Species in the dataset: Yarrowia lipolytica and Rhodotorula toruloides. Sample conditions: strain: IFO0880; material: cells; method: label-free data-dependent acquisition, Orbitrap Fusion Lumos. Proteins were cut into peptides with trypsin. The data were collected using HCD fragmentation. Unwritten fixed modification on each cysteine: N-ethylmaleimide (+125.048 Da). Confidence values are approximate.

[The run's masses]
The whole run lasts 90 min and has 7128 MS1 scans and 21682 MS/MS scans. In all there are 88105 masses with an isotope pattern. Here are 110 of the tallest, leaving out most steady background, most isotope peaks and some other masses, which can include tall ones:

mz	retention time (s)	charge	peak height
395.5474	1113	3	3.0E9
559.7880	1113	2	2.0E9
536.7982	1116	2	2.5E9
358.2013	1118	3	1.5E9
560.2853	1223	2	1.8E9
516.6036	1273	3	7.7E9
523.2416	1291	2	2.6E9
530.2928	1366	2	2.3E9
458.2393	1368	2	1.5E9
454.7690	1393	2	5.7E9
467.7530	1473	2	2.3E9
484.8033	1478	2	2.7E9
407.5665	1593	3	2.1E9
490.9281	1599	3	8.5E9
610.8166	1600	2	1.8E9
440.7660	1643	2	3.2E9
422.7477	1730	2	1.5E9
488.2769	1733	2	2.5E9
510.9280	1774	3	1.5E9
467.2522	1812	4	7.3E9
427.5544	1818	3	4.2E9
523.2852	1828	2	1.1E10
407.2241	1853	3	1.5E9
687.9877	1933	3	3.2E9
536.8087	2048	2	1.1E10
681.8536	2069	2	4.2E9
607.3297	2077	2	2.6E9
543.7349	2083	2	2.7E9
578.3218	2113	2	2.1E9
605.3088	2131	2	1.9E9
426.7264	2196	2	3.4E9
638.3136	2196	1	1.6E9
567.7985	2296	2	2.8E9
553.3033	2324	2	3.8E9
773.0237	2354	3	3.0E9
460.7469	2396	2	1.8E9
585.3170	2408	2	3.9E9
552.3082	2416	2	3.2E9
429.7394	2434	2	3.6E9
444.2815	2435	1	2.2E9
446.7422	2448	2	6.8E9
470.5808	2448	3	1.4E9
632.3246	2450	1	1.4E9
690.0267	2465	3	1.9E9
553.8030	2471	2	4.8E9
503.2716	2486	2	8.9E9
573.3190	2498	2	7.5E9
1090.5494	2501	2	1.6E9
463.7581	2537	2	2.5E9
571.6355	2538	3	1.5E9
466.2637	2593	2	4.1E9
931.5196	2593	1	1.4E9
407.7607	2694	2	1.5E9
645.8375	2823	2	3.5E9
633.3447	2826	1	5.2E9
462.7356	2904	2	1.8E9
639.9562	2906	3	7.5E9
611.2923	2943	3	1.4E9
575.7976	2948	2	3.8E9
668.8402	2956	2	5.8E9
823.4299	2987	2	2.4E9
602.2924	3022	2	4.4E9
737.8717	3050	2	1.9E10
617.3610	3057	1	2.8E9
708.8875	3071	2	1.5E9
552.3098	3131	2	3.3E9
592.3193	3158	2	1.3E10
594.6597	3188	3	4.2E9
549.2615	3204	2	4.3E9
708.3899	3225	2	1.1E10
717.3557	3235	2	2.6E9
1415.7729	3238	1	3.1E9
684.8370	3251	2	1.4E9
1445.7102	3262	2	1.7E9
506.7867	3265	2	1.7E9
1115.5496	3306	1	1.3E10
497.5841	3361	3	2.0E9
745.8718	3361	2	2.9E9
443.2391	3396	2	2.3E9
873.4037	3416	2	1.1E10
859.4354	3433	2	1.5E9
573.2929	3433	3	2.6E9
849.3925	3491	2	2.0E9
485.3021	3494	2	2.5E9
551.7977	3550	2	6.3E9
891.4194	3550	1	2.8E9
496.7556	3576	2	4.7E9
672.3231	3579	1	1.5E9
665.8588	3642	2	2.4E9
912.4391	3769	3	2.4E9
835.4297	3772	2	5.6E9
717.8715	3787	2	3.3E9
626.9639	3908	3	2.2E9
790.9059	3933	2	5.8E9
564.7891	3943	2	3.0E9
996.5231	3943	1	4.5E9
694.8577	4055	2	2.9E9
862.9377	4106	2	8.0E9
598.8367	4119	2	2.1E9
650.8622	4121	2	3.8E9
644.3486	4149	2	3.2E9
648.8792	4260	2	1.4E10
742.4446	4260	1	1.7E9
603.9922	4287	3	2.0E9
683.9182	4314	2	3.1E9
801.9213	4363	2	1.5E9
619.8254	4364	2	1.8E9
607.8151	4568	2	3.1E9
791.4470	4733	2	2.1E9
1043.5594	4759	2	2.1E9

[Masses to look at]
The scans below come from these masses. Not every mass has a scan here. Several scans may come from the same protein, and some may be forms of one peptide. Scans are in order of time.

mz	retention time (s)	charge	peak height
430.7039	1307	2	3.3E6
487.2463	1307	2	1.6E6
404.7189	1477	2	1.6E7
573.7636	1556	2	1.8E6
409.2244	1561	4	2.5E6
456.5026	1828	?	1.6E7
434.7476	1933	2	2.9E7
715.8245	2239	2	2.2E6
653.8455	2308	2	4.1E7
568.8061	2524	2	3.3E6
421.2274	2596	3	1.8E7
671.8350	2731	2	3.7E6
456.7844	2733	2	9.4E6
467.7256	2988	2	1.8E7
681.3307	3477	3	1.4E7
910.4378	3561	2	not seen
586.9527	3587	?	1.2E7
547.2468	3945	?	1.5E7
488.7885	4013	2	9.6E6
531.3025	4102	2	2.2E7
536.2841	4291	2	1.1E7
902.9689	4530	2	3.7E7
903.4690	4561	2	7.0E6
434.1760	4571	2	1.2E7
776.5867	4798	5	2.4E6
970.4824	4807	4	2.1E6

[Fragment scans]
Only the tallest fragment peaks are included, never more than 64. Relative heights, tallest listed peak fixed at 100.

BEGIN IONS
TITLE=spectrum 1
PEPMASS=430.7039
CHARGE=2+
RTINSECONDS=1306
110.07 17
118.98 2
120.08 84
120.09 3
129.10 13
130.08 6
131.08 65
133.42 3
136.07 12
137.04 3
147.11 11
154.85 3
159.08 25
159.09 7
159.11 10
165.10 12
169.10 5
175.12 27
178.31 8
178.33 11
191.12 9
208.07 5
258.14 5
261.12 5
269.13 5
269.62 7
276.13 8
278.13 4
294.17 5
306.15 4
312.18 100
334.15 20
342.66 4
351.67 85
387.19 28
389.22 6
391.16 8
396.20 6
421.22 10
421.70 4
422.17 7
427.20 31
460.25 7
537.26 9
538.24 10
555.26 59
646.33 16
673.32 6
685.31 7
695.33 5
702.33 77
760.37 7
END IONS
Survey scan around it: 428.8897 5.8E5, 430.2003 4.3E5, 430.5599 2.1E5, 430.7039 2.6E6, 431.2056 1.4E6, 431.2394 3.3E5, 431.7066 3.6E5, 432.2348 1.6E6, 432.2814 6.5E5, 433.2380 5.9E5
What each peak is:
  110.07 Imm-H
  120.08 Imm-F
  131.08 a(2)
  159.08 b(2)
  175.12 y(1)
  269.13 y(4)-H2O++
  269.62 y(4)-NH3++
  276.13 int FQ
  278.13 y(4)++
  294.17 y(2)-H2O
  306.15 b(3)
  312.18 y(2)
  342.66 y(5)-H2O++
  351.67 y(5)++
  387.19 y(6)++
  391.16 int FQD
  421.70 p-H2O++
  427.20 y(3)
  537.26 y(4)-H2O
  538.24 y(4)-NH3
  555.26 y(4)
  702.33 y(5)
Sequence: SAFQDHR 99%

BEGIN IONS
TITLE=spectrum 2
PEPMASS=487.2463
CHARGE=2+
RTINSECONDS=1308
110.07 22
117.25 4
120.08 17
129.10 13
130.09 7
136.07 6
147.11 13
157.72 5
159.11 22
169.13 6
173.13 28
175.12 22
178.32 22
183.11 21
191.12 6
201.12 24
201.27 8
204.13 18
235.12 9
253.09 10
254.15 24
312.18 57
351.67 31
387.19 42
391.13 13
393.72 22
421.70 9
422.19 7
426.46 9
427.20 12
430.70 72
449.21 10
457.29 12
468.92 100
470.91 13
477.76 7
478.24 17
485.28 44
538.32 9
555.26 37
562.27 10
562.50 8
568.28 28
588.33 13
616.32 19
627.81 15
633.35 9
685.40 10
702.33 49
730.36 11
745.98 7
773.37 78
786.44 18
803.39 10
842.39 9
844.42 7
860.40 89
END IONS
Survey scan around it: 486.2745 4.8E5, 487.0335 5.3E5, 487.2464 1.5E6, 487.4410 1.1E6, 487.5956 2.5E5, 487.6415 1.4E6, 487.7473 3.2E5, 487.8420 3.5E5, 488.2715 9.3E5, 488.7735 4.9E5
Against scan 1, the neutral mass is about 113.08 Da heavier. The two peak together, so the shorter may have broken off the longer in the ion source. Recurring here: that scan's y(1), y(2), y(3), y(4), y(5), y(5)++ and y(6)++.
What each peak is:
  110.07 Imm-H
  120.08 Imm-F
  173.13 a(2)
  175.12 y(1)
  183.11 b(2)-H2O
  201.12 b(2)
  253.09 int DH
  254.15 b(3)-H2O
  312.18 y(2)
  351.67 y(5)++
  387.19 y(6)++
  421.70 y(7)-H2O++
  422.19 y(7)-NH3++
  427.20 y(3)
  430.70 y(7)++
  478.24 p-H2O++
  555.26 y(4)
  702.33 y(5)
  773.37 y(6)
  842.39 y(7)-H2O
  860.40 y(7)
Sequence: ISAFQDHR 99%

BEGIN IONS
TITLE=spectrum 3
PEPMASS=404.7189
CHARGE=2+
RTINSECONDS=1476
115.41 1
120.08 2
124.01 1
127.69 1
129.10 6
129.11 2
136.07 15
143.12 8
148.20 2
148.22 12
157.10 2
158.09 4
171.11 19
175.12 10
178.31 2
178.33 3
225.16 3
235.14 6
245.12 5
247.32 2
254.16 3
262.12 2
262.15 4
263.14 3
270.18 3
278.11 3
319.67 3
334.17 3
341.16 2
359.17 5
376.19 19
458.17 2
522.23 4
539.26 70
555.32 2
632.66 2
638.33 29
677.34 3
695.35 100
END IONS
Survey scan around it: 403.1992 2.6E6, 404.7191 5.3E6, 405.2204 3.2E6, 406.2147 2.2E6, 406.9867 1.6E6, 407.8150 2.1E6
What each peak is:
  129.10 int GV-CO
  136.07 Imm-Y
  143.12 a(2)
  157.10 int GV
  158.09 y(1)-NH3
  171.11 b(2)
  175.12 y(1)
  235.14 int VY-CO
  245.12 y(2)-NH3
  262.15 y(2)
  263.14 int VY
  270.18 b(3)
  278.11 int YN
  319.67 y(5)++
  359.17 y(3)-NH3
  376.19 y(3)
  522.23 y(4)-NH3
  539.26 y(4)
  638.33 y(5)
  677.34 y(6)-H2O
  695.35 y(6)
Sequence: LGVYNSR 99%

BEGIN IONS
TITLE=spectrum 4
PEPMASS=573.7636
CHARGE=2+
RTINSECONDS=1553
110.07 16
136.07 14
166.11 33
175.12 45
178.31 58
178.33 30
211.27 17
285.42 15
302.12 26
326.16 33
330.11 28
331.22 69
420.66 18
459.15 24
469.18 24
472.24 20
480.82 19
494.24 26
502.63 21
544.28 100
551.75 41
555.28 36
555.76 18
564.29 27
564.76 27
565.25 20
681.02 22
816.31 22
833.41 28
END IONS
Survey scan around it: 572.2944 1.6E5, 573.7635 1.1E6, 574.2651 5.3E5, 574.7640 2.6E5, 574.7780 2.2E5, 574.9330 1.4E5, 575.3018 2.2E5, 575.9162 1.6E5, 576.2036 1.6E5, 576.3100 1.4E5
What each peak is:
  175.12 y(1)
  302.12 a(2)
  330.11 b(2)
  331.22 y(2)
  459.15 b(3)
  564.76 p-H2O++
  565.25 p-NH3++
  816.31 b(6)
Sequence: TCEELDRR 50%

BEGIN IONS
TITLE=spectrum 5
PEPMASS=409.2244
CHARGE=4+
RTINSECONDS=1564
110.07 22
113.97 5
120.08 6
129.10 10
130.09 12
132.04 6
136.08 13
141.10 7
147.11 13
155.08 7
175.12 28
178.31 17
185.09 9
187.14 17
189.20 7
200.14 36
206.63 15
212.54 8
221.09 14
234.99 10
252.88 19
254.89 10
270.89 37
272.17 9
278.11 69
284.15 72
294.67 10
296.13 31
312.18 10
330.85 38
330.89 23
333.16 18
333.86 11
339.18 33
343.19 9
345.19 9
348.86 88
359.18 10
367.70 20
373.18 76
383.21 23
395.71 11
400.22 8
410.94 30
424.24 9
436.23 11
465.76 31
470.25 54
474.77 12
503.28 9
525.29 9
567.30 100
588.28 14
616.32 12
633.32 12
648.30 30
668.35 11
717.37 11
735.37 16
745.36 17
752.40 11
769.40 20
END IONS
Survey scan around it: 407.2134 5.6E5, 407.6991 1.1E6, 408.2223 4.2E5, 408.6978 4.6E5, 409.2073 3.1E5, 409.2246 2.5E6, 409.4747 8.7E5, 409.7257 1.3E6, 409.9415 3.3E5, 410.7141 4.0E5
What each peak is:
  110.07 Imm-H
  175.12 y(1)
  284.15 y(5)++
  296.13 int SAH
  312.18 y(2)
  339.18 b(3)-NH3
  367.70 b(7)-H2O++
  383.21 y(3)
  424.24 b(8)-H2O++
  436.23 b(4)-NH3
  470.25 y(4)
  474.77 b(9)-H2O++
  525.29 b(10)-H2O++
  567.30 y(5)
  668.35 y(6)
  735.37 b(7)-NH3
  752.40 b(7)
  769.40 y(7)
Sequence: QARPPTTLTTPSAHR 99%

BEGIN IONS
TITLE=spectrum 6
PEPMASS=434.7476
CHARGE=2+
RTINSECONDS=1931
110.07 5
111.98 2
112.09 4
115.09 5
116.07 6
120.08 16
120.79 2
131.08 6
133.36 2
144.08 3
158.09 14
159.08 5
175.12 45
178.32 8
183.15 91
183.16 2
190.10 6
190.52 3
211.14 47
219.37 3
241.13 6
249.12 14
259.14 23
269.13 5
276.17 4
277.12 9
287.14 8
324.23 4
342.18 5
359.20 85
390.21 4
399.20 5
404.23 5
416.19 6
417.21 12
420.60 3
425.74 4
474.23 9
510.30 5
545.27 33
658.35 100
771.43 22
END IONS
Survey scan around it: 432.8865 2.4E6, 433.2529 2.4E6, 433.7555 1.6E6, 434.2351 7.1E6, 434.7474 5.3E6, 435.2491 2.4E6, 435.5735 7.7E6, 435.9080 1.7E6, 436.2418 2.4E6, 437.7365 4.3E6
What each peak is:
  112.09 Imm-R-NH3
  158.09 y(1)-NH3
  175.12 y(1)
  183.15 a(2)
  211.14 b(2)
  324.23 b(3)
  342.18 y(3)-NH3
  359.20 y(3)
  425.74 p-H2O++
  474.23 y(4)
  510.30 b(5)
  545.27 y(5)
  658.35 y(6)
  771.43 y(7)
Sequence: PIIADPSR 99%

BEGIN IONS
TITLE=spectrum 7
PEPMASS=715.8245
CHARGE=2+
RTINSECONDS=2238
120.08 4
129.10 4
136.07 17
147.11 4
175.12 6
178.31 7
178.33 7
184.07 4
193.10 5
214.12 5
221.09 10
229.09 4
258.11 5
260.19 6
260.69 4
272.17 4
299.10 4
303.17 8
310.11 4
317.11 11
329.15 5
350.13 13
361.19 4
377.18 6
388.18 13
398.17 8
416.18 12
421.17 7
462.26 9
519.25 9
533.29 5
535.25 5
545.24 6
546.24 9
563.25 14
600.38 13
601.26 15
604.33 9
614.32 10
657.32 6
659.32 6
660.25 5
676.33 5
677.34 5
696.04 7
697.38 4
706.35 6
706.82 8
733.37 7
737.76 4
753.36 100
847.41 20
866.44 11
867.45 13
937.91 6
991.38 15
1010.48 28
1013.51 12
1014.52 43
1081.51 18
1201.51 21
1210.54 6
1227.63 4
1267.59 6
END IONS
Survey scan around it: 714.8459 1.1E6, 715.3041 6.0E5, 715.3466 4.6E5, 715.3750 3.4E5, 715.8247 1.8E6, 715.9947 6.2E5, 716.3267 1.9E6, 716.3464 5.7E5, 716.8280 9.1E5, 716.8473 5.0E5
What each peak is:
  129.10 y(1)-H2O
  136.07 Imm-Y
  147.11 y(1)
  193.10 a(2)
  221.09 b(2)
  258.11 int GEA
  260.19 y(2)
  350.13 b(3)
  421.17 b(4)
  462.26 y(4)
  533.29 y(5)
  604.33 y(6)
  706.82 p-H2O++
  733.37 y(7)
  847.41 y(8)
  1010.48 y(9)
  1081.51 y(10)
  1210.54 y(11)
  1267.59 y(12)
Sequence: YGEAYNEAASDIK 99%

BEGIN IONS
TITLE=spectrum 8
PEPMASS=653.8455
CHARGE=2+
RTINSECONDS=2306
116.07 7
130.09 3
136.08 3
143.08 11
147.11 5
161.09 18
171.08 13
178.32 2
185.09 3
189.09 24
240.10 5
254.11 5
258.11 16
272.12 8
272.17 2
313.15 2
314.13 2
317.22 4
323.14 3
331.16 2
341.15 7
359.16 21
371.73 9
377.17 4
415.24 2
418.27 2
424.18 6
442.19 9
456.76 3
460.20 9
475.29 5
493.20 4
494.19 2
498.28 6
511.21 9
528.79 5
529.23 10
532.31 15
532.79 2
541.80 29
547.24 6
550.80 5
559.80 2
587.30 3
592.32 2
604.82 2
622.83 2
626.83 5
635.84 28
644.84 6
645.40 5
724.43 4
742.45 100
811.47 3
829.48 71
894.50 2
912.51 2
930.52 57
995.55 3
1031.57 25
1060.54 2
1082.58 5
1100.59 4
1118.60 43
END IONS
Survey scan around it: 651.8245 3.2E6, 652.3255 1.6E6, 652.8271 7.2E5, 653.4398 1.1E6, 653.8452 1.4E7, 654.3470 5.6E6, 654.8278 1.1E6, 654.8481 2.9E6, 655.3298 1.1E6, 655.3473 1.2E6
What each peak is:
  130.09 y(1)-NH3
  147.11 y(1)
  161.09 a(2)
  171.08 b(2)-H2O
  185.09 int SP
  189.09 b(2)
  258.11 b(3)-H2O
  317.22 y(3)
  359.16 b(4)-H2O
  371.73 y(8)++
  377.17 b(4)
  415.24 y(9)++
  418.27 y(4)
  456.76 y(10)-H2O++
  460.20 b(5)-H2O
  475.29 y(5)
  532.31 y(6)
  547.24 b(6)-H2O
  550.80 y(12)-H2O++
  559.80 y(12)++
  644.84 p-H2O++
  645.40 y(7)
  724.43 y(8)-H2O
  742.45 y(8)
  811.47 y(9)-H2O
  829.48 y(9)
  912.51 y(10)-H2O
  930.52 y(10)
  1031.57 y(11)
  1100.59 y(12)-H2O
  1118.60 y(12)
Sequence: STSTTSPLGGTGIK 99%

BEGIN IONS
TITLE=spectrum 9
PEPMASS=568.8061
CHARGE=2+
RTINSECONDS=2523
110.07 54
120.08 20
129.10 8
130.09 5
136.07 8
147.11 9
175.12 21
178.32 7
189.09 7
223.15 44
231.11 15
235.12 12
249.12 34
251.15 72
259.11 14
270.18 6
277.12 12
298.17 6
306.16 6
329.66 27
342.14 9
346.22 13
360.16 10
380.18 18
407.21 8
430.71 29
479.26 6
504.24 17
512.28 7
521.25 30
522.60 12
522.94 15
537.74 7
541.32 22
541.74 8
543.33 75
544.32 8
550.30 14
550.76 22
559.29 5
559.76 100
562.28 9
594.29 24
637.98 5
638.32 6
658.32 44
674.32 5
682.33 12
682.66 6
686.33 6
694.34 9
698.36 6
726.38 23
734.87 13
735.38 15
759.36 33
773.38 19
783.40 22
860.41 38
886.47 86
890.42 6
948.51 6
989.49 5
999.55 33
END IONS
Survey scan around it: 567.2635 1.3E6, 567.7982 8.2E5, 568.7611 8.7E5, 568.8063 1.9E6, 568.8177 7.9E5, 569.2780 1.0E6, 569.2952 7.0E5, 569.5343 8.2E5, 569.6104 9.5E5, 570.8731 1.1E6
What each peak is:
  110.07 Imm-H
  175.12 y(1)
  223.15 a(2)
  251.15 b(2)
  346.22 b(3)-H2O
  479.26 b(4)
  543.33 y(5)
  594.29 b(5)
  773.38 y(7)
  886.47 y(8)
  999.55 y(9)
Sequence: HLLDDPSLAR 99%

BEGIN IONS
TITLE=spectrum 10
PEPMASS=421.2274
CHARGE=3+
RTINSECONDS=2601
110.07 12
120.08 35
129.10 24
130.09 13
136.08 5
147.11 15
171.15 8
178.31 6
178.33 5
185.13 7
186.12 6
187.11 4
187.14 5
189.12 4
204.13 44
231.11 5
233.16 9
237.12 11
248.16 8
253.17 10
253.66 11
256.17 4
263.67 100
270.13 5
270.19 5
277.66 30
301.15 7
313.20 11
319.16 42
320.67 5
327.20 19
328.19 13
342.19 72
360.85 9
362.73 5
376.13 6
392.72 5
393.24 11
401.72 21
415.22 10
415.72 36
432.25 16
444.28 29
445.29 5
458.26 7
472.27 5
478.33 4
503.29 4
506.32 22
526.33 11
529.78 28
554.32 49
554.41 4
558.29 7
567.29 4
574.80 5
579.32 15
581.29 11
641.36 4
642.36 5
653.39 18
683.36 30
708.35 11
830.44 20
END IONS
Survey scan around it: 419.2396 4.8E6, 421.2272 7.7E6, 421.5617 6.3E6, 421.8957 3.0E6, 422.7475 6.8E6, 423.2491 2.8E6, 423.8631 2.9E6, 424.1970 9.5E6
What each peak is:
  110.07 Imm-H
  120.08 Imm-F
  129.10 y(1)-H2O
  130.09 y(1)-NH3
  147.11 y(1)
  186.12 y(2)-H2O
  187.11 y(2)-NH3
  204.13 y(2)
  253.17 b(2)-NH3
  270.19 b(2)
  277.66 b(4)++
  301.15 y(3)-H2O
  319.16 y(3)
  342.19 b(5)++
  415.22 p-H2O+++
  415.72 b(6)++
  432.25 y(4)
  472.27 b(7)++
  526.33 a(4)
  529.78 b(8)++
  554.32 b(4)
  558.29 b(9)++
  574.80 y(9)++
  579.32 y(5)
  683.36 b(5)
  708.35 y(6)
  830.44 b(6)
Sequence: IRFHEFIDGK 99%

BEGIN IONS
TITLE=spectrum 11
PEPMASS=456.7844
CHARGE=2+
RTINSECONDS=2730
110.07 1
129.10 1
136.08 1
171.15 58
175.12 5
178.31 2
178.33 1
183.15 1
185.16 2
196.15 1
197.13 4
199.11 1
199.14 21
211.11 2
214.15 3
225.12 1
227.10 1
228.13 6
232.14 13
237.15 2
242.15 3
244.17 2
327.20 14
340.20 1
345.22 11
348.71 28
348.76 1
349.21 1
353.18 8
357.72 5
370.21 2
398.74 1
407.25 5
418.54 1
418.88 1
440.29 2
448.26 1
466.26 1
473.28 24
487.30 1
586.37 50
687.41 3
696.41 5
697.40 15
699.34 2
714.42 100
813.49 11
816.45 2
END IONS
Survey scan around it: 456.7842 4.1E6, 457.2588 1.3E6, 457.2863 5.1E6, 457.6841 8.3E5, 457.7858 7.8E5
What each peak is:
  171.15 a(2)
  175.12 y(1)
  199.14 b(2)
  214.15 int QL-CO
  228.13 int VQ
  232.14 y(2)
  237.15 y(4)++
  242.15 int QL
  327.20 b(3)
  345.22 y(3)
  349.21 y(6)-NH3++
  357.72 y(6)++
  370.21 int QLQ
  398.74 y(7)-NH3++
  407.25 y(7)++
  440.29 b(4)
  473.28 y(4)
  586.37 y(5)
  697.40 y(6)-NH3
  714.42 y(6)
  813.49 y(7)
Sequence: VVQLQLGR 99%

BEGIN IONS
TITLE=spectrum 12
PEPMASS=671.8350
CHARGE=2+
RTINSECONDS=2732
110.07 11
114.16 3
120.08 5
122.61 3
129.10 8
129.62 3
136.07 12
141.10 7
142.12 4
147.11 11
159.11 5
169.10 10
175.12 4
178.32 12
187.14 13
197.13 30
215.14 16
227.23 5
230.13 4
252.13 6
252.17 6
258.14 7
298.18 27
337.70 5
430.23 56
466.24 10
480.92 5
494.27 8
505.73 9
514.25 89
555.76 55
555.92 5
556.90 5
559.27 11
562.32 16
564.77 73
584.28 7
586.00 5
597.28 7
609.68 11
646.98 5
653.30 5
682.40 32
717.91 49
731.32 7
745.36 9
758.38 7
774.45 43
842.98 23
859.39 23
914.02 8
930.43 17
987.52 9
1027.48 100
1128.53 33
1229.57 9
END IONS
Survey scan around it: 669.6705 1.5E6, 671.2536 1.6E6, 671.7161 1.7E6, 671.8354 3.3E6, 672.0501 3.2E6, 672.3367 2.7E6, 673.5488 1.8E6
What each peak is:
  129.10 y(1)-H2O
  141.10 int PA-CO
  147.11 y(1)
  169.10 int PA
  187.14 a(2)
  197.13 b(2)-H2O
  215.14 b(2)
  258.14 y(2)-H2O
  298.18 b(3)-H2O
  430.23 y(4)
  505.73 y(9)-NH3++
  514.25 y(9)++
  555.76 y(10)-H2O++
  559.27 y(5)
  564.77 y(10)++
  859.39 y(7)
  930.43 y(8)
  1027.48 y(9)
  1128.53 y(10)
  1229.57 y(11)
Sequence: ITTPANWQ[+0.9840]PGEK 95%

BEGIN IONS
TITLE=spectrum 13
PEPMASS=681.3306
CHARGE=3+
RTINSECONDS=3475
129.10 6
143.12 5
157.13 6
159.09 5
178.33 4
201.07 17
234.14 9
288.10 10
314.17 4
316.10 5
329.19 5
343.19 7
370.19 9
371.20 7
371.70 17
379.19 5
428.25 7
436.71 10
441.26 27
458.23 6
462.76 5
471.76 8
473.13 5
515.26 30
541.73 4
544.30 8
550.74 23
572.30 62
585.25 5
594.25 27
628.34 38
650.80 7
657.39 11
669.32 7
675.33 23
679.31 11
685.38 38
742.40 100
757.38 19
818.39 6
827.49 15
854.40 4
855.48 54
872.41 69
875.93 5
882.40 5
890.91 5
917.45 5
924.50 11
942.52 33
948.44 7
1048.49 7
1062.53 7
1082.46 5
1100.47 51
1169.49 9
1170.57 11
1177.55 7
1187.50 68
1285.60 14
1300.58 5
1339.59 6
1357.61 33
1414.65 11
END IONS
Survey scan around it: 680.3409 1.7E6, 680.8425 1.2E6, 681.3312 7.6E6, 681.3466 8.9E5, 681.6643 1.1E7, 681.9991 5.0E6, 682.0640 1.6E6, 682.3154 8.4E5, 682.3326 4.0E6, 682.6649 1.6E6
What each peak is:
  129.10 y(1)-H2O
  234.14 y(2)
  288.10 int SC-CO
  316.10 int SC
  343.19 b(6)++
  370.19 y(7)-H2O++
  371.20 y(3)
  371.70 b(7)++
  379.19 y(7)++
  428.25 b(8)++
  436.71 y(8)++
  441.26 b(4)
  458.23 y(4)
  462.76 b(9)-H2O++
  471.76 b(9)++
  473.13 int CN[+0.9840]E
  515.26 y(5)
  541.73 y(9)-H2O++
  544.30 a(5)
  550.74 y(9)++
  572.30 b(5)
  585.25 y(10)-H2O++
  594.25 y(10)++
  628.34 y(6)
  650.80 y(11)++
  657.39 a(6)
  675.33 p-H2O+++
  679.31 y(12)++
  685.38 b(6)
  742.40 b(7)
  757.38 y(7)
  827.49 a(8)
  854.40 y(8)-H2O
  855.48 b(8)
  872.41 y(8)
  924.50 b(9)-H2O
  942.52 b(9)
  948.44 b(17)++
  1082.46 y(9)-H2O
  1100.47 y(9)
  1169.49 y(10)-H2O
  1170.57 b(10)
  1187.50 y(10)
  1285.60 b(11)
  1300.58 y(11)
  1339.59 y(12)-H2O
  1357.61 y(12)
  1414.65 b(12)
Sequence: RGVQMIGLSCN[+0.9840]ELGSHSK 99%

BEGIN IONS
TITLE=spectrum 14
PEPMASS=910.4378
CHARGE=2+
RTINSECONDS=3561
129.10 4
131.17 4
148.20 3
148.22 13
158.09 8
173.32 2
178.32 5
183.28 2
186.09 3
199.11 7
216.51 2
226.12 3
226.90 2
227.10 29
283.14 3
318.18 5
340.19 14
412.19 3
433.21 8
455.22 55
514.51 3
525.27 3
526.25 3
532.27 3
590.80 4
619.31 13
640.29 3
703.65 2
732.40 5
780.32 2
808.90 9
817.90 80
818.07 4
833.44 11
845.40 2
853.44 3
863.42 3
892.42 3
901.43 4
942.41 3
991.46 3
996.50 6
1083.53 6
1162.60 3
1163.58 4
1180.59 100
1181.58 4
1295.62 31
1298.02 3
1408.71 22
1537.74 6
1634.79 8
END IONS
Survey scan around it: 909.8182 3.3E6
What each peak is:
  129.10 y(1)-H2O
  158.09 a(2)
  186.09 b(2)
  199.11 int PE-CO
  227.10 int PE
  283.14 b(3)
  318.18 y(3)
  340.19 int PEL
  412.19 b(4)
  433.21 y(4)
  455.22 int PELD
  525.27 b(5)
  532.27 y(5)
  590.80 y(11)++
  619.31 y(6)
  640.29 b(6)
  732.40 y(7)
  808.90 y(15)-H2O++
  817.90 y(15)++
  833.44 y(8)
  901.43 p-H2O++
  996.50 y(9)
  1083.53 y(10)
  1163.58 y(11)-NH3
  1180.59 y(11)
  1295.62 y(12)
  1408.71 y(13)
  1537.74 y(14)
  1634.79 y(15)
Sequence: NAPELDPSYTLSVDGNK 99%

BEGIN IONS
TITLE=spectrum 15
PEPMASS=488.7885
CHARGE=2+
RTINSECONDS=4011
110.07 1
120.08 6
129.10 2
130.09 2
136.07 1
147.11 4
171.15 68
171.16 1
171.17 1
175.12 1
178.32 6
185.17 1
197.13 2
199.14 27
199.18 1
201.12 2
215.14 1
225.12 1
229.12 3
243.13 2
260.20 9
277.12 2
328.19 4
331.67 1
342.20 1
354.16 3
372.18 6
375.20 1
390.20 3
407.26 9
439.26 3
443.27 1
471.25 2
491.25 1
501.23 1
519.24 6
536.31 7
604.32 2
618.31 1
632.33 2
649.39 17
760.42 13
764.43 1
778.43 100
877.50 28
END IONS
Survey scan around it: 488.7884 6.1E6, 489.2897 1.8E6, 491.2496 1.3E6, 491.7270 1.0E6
What each peak is:
  120.08 Imm-F
  129.10 y(1)-H2O
  130.09 y(1)-NH3
  147.11 y(1)
  171.15 a(2)
  199.14 b(2)
  201.12 int VE-CO
  215.14 int EI-CO
  225.12 int EI-H2O
  229.12 int VE
  243.13 int EI
  260.20 y(2)
  277.12 int EF
  328.19 b(3)
  342.20 int VEI
  354.16 int EIE-H2O
  372.18 int EIE
  390.20 int IEF
  407.26 y(3)
  439.26 y(7)++
  471.25 int VEIE
  519.24 int EIEF
  536.31 y(4)
  649.39 y(5)
  760.42 y(6)-H2O
  778.43 y(6)
  877.50 y(7)
Sequence: VVEIEFLK 99%

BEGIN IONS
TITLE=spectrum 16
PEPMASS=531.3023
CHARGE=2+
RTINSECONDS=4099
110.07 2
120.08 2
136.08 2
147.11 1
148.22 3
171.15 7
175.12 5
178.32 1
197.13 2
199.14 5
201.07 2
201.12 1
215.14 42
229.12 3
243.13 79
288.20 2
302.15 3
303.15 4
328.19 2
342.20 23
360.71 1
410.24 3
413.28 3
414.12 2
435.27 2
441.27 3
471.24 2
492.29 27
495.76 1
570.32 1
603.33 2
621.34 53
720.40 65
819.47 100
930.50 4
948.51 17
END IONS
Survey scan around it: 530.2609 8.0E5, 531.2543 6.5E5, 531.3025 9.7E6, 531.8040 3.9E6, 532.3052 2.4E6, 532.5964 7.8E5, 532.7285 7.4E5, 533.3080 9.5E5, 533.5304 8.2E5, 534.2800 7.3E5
What each peak is:
  120.08 Imm-F
  171.15 int VV-CO
  175.12 y(1)
  199.14 int VV
  201.12 int EV-CO
  215.14 a(2)
  229.12 int EV
  243.13 b(2)
  288.20 y(2)
  328.19 int EVV
  342.20 b(3)
  360.71 y(6)++
  410.24 y(7)++
  413.28 a(4)
  435.27 y(3)
  441.27 b(4)
  492.29 y(4)
  570.32 b(5)
  603.33 y(5)-H2O
  621.34 y(5)
  720.40 y(6)
  819.47 y(7)
  930.50 y(8)-H2O
  948.51 y(8)
Sequence: LEVVEGFLR 99%

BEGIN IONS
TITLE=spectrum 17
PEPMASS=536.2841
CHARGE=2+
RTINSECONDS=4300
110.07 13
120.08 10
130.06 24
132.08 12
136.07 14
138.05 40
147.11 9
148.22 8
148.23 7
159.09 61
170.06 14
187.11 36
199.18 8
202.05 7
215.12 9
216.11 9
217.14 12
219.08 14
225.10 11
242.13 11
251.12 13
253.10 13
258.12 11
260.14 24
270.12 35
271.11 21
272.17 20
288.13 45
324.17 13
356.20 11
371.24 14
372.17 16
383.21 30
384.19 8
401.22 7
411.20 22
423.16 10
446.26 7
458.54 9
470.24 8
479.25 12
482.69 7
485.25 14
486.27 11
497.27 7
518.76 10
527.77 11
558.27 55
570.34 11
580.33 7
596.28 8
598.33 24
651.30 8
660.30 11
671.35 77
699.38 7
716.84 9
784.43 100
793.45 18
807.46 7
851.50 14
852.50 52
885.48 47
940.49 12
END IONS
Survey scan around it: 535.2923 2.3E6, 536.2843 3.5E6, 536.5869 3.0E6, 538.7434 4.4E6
What each peak is:
  110.07 Imm-H
  120.08 Imm-F
  159.09 Imm-W
  187.11 y(2)
  225.10 int SH
  260.14 a(2)
  270.12 b(2)-H2O
  288.13 b(2)
  324.17 y(3)
  372.17 int FSH
  383.21 b(3)-H2O
  401.22 b(3)
  411.20 y(4)
  485.25 int LFSH
  527.77 p-NH3++
  558.27 y(5)
  671.35 y(6)
  784.43 y(7)
  885.48 y(8)
Sequence: WTILFSHPA 99%

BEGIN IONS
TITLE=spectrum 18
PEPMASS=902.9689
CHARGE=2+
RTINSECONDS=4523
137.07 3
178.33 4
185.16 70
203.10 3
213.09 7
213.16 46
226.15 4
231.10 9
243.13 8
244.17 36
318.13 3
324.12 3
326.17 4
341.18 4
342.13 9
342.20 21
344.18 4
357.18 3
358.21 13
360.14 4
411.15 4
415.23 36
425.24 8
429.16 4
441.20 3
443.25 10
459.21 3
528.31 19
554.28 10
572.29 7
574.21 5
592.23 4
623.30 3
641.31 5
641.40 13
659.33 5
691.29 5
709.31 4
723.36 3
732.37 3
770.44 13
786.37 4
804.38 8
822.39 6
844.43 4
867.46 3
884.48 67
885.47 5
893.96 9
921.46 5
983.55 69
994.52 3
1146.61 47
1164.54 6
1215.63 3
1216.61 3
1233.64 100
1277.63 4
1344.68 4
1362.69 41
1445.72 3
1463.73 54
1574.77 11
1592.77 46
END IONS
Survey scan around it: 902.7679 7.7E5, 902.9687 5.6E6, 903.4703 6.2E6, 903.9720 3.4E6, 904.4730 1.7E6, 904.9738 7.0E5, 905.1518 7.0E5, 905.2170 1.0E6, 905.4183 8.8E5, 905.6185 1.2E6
What each peak is:
  185.16 a(2)
  203.10 int ET-CO
  213.09 int ET-H2O
  213.16 b(2)
  226.15 y(2)-H2O
  231.10 int ET
  243.13 int IE
  244.17 y(2)
  318.13 int TES
  326.17 int IET-H2O
  341.18 y(3)-NH3
  342.13 int ETE-H2O
  342.20 b(3)
  344.18 int IET
  357.18 int NEL
  358.21 y(3)
  360.14 int ETE
  415.23 y(4)
  425.24 b(4)-H2O
  443.25 b(4)
  528.31 y(5)
  554.28 b(5)-H2O
  572.29 b(5)
  641.31 b(6)-H2O
  641.40 y(6)
  659.33 b(6)
  732.37 y(13)++
  770.44 y(7)
  804.38 b(7)-H2O
  822.39 b(7)
  844.43 y(15)-H2O++
  867.46 y(8)-NH3
  884.48 y(8)
  893.96 p-H2O++
  921.46 b(8)
  983.55 y(9)
  1146.61 y(10)
  1164.54 b(10)
  1215.63 y(11)-H2O
  1216.61 y(11)-NH3
  1233.64 y(11)
  1277.63 b(11)
  1344.68 y(12)-H2O
  1362.69 y(12)
  1445.72 y(13)-H2O
  1463.73 y(13)
  1574.77 y(14)-H2O
  1592.77 y(14)
Sequence: VIETESYVNELLGNPK 99%

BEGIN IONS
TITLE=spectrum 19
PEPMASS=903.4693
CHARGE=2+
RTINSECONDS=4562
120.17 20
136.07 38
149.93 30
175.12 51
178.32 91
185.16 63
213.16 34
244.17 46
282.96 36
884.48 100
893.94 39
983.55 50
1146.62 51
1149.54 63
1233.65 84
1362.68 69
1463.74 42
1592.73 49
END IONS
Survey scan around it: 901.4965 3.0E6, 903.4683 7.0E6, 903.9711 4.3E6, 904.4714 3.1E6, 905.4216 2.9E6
What each peak is:
  136.07 Imm-Y
  185.16 a(2)
  213.16 b(2)
  244.17 y(2)
  884.48 y(8)
  983.55 y(9)
  1146.62 y(10)
  1233.65 y(11)
  1362.68 y(12)
  1463.74 y(13)
Sequence: VIETESYVNELLGNPK at M+1 99%

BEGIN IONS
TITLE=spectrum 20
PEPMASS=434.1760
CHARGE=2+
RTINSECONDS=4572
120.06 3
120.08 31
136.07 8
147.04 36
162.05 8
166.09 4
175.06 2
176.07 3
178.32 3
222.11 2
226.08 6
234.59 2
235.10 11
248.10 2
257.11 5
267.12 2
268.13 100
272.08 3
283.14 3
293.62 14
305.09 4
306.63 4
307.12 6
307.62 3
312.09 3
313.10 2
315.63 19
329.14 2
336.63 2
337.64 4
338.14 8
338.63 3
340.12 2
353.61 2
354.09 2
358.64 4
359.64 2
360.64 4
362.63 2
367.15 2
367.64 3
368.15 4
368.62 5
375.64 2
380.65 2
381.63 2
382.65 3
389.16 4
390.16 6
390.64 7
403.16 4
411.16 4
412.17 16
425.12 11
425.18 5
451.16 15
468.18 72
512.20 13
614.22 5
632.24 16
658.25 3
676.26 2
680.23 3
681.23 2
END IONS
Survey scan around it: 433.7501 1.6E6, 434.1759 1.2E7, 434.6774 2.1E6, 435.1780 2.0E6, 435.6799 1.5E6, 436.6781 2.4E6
What each peak is: no assignments
Sequence: unknown

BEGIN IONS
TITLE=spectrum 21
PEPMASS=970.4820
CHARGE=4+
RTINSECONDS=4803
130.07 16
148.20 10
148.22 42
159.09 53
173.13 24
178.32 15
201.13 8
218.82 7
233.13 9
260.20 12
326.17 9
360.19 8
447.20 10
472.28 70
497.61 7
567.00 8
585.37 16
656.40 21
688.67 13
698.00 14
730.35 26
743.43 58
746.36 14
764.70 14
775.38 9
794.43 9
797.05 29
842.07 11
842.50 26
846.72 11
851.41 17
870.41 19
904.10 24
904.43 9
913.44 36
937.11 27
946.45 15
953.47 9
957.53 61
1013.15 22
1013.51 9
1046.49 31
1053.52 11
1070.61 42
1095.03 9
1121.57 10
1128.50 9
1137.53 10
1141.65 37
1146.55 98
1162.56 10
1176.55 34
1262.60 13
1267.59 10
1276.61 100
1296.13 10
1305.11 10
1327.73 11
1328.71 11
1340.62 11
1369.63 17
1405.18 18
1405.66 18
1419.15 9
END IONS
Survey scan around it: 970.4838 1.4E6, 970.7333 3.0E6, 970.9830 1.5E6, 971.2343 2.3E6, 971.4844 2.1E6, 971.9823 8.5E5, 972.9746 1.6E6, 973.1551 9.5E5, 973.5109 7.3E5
What each peak is:
  159.09 Imm-W
  173.13 a(2)
  201.13 b(2)
  260.20 y(2)
  472.28 y(4)
  585.37 y(5)
  656.40 y(6)
  743.43 y(7)
  746.36 int PYWALD
  764.70 b(21)+++
  794.43 y(14)++
  797.05 b(22)+++
  842.50 y(8)
  851.41 b(23)+++
  913.44 b(24)+++
  937.11 b(25)+++
  957.53 y(9)
  1013.15 b(27)+++
  1053.52 b(19)++
  1070.61 y(10)
  1141.65 y(11)
  1146.55 b(21)++
  1276.61 b(23)++
  1327.73 y(12)
Sequence: SLPVSKPDEHSTLETHSPYGEPYWALDVSALPDLK 90%

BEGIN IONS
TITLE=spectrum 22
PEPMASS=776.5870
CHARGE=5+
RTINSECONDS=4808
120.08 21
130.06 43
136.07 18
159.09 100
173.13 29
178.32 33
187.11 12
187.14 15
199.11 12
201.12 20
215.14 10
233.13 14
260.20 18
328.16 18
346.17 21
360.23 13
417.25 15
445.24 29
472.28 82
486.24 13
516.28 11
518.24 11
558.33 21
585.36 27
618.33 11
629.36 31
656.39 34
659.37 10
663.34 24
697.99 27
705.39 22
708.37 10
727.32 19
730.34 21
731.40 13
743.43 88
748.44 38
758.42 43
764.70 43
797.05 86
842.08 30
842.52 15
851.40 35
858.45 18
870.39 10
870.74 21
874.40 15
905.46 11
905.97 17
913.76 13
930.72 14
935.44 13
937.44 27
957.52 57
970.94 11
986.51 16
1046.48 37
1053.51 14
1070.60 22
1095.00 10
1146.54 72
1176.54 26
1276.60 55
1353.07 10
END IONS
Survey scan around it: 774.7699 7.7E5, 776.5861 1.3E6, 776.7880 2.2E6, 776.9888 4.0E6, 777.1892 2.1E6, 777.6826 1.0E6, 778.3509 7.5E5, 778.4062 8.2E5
Same neutral mass as scan 21, in a different charge state and at about the same time. Recurring here: scan 21's b(23)++, b(23)+++, y(2), y(4), y(5), y(6), y(7) and y(9).
What each peak is:
  136.07 Imm-Y
  159.09 Imm-W
  173.13 a(2)
  187.11 int VS
  187.14 int TL-CO
  201.12 b(2)
  215.14 int TL
  260.20 y(2)
  472.28 y(4)
  486.24 int WALD
  518.24 int PYWA
  585.36 y(5)
  656.39 y(6)
  743.43 y(7)
  764.70 b(21)+++
  797.05 b(22)+++
  851.40 b(23)+++
  957.52 y(9)
  1053.51 b(19)++
  1146.54 b(21)++
  1276.60 b(23)++
Sequence: SLPVSKPDEHSTLETHSPYGEPYWALDVSALPDLK 90%

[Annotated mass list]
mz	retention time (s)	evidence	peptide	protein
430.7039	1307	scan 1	SAFQDHR	AMMECR1 domain containing protein (A0A511KHF8)
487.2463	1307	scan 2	ISAFQDHR	AMMECR1 domain containing protein (A0A511KHF8)
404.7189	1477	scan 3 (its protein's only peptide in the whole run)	LGVYNSR	polynucleotide adenylyltransferase (A0A0K3CM36) (rests on one peptide)
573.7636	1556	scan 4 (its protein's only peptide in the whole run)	TCEELDRR (uncertain)	G-patch domain-containing protein (A0A0K3CSY8), if the peptide is right (rests on one peptide)
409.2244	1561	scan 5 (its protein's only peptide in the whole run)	QARPPTTLTTPSAHR	Uncharacterized protein (A0A0K3CMA9) (rests on one peptide)
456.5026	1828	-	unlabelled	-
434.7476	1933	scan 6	PIIADPSR	a variant or close relative of AMMECR1 domain containing protein (A0A511KHF8)
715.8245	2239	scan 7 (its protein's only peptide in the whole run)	YGEAYNEAASDIK	Uncharacterized protein (A0A0K3CI29) (rests on one peptide)
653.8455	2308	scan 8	STSTTSPLGGTGIK	Acyltransferase (A0A2T0AEC2)
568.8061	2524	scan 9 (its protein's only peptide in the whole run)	HLLDDPSLAR	Saccharopine dehydrogenase-domain containing protein (A0A2S9ZZ60) (rests on one peptide)
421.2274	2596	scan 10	IRFHEFIDGK	AMMECR1 domain containing protein (A0A511KHF8)
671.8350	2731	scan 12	ITTPANWQ[+0.9840]PGEK	AMMECR1 domain containing protein (A0A511KHF8)
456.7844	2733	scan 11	VVQLQLGR	Acyltransferase (A0A2T0AEC2)
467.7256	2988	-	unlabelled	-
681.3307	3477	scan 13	RGVQMIGLSCN[+0.9840]ELGSHSK	AMMECR1 domain containing protein (A0A511KHF8)
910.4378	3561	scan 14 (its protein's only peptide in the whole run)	NAPELDPSYTLSVDGNK	RHTO0S03e07624g1_1 (A0A061AL15) (rests on one peptide)
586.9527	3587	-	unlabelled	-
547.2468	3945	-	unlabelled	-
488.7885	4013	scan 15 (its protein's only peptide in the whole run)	VVEIEFLK	adenine phosphoribosyltransferase (A0A511KG62) (rests on one peptide)
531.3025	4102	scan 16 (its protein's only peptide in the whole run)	LEVVEGFLR	Cytochrome P450 (A0A2T0A0A8) (rests on one peptide)
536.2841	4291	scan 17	WTILFSHPA	AMMECR1 domain containing protein (A0A511KHF8)
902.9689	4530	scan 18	VIETESYVNELLGNPK	Acyltransferase (A0A2T0AEC2)
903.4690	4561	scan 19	VIETESYVNELLGNPK at M+1	Acyltransferase (A0A2T0AEC2)
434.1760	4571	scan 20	unlabelled	-
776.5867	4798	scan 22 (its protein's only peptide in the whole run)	SLPVSKPDEHSTLETHSPYGEPYWALDVSALPDLK	NAD(+) diphosphatase (A0A511K7U2) (rests on one peptide)
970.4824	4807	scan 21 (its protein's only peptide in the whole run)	SLPVSKPDEHSTLETHSPYGEPYWALDVSALPDLK	NAD(+) diphosphatase (A0A511K7U2) (rests on one peptide)

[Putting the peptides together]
- Scans 1, 2, 6, 10, 12, 13 and 17: 7 peptides of AMMECR1 domain containing protein (Rt10032_c09g3828, A0A511KHF8) or of its close relatives.
- Scans 8, 11, 18 and 19: 3 peptides of Acyltransferase (AAT19DRAFT_13369, A0A2T0AEC2). These scans cover residues 365-380, 394-401 and 424-437 of its 850 residues.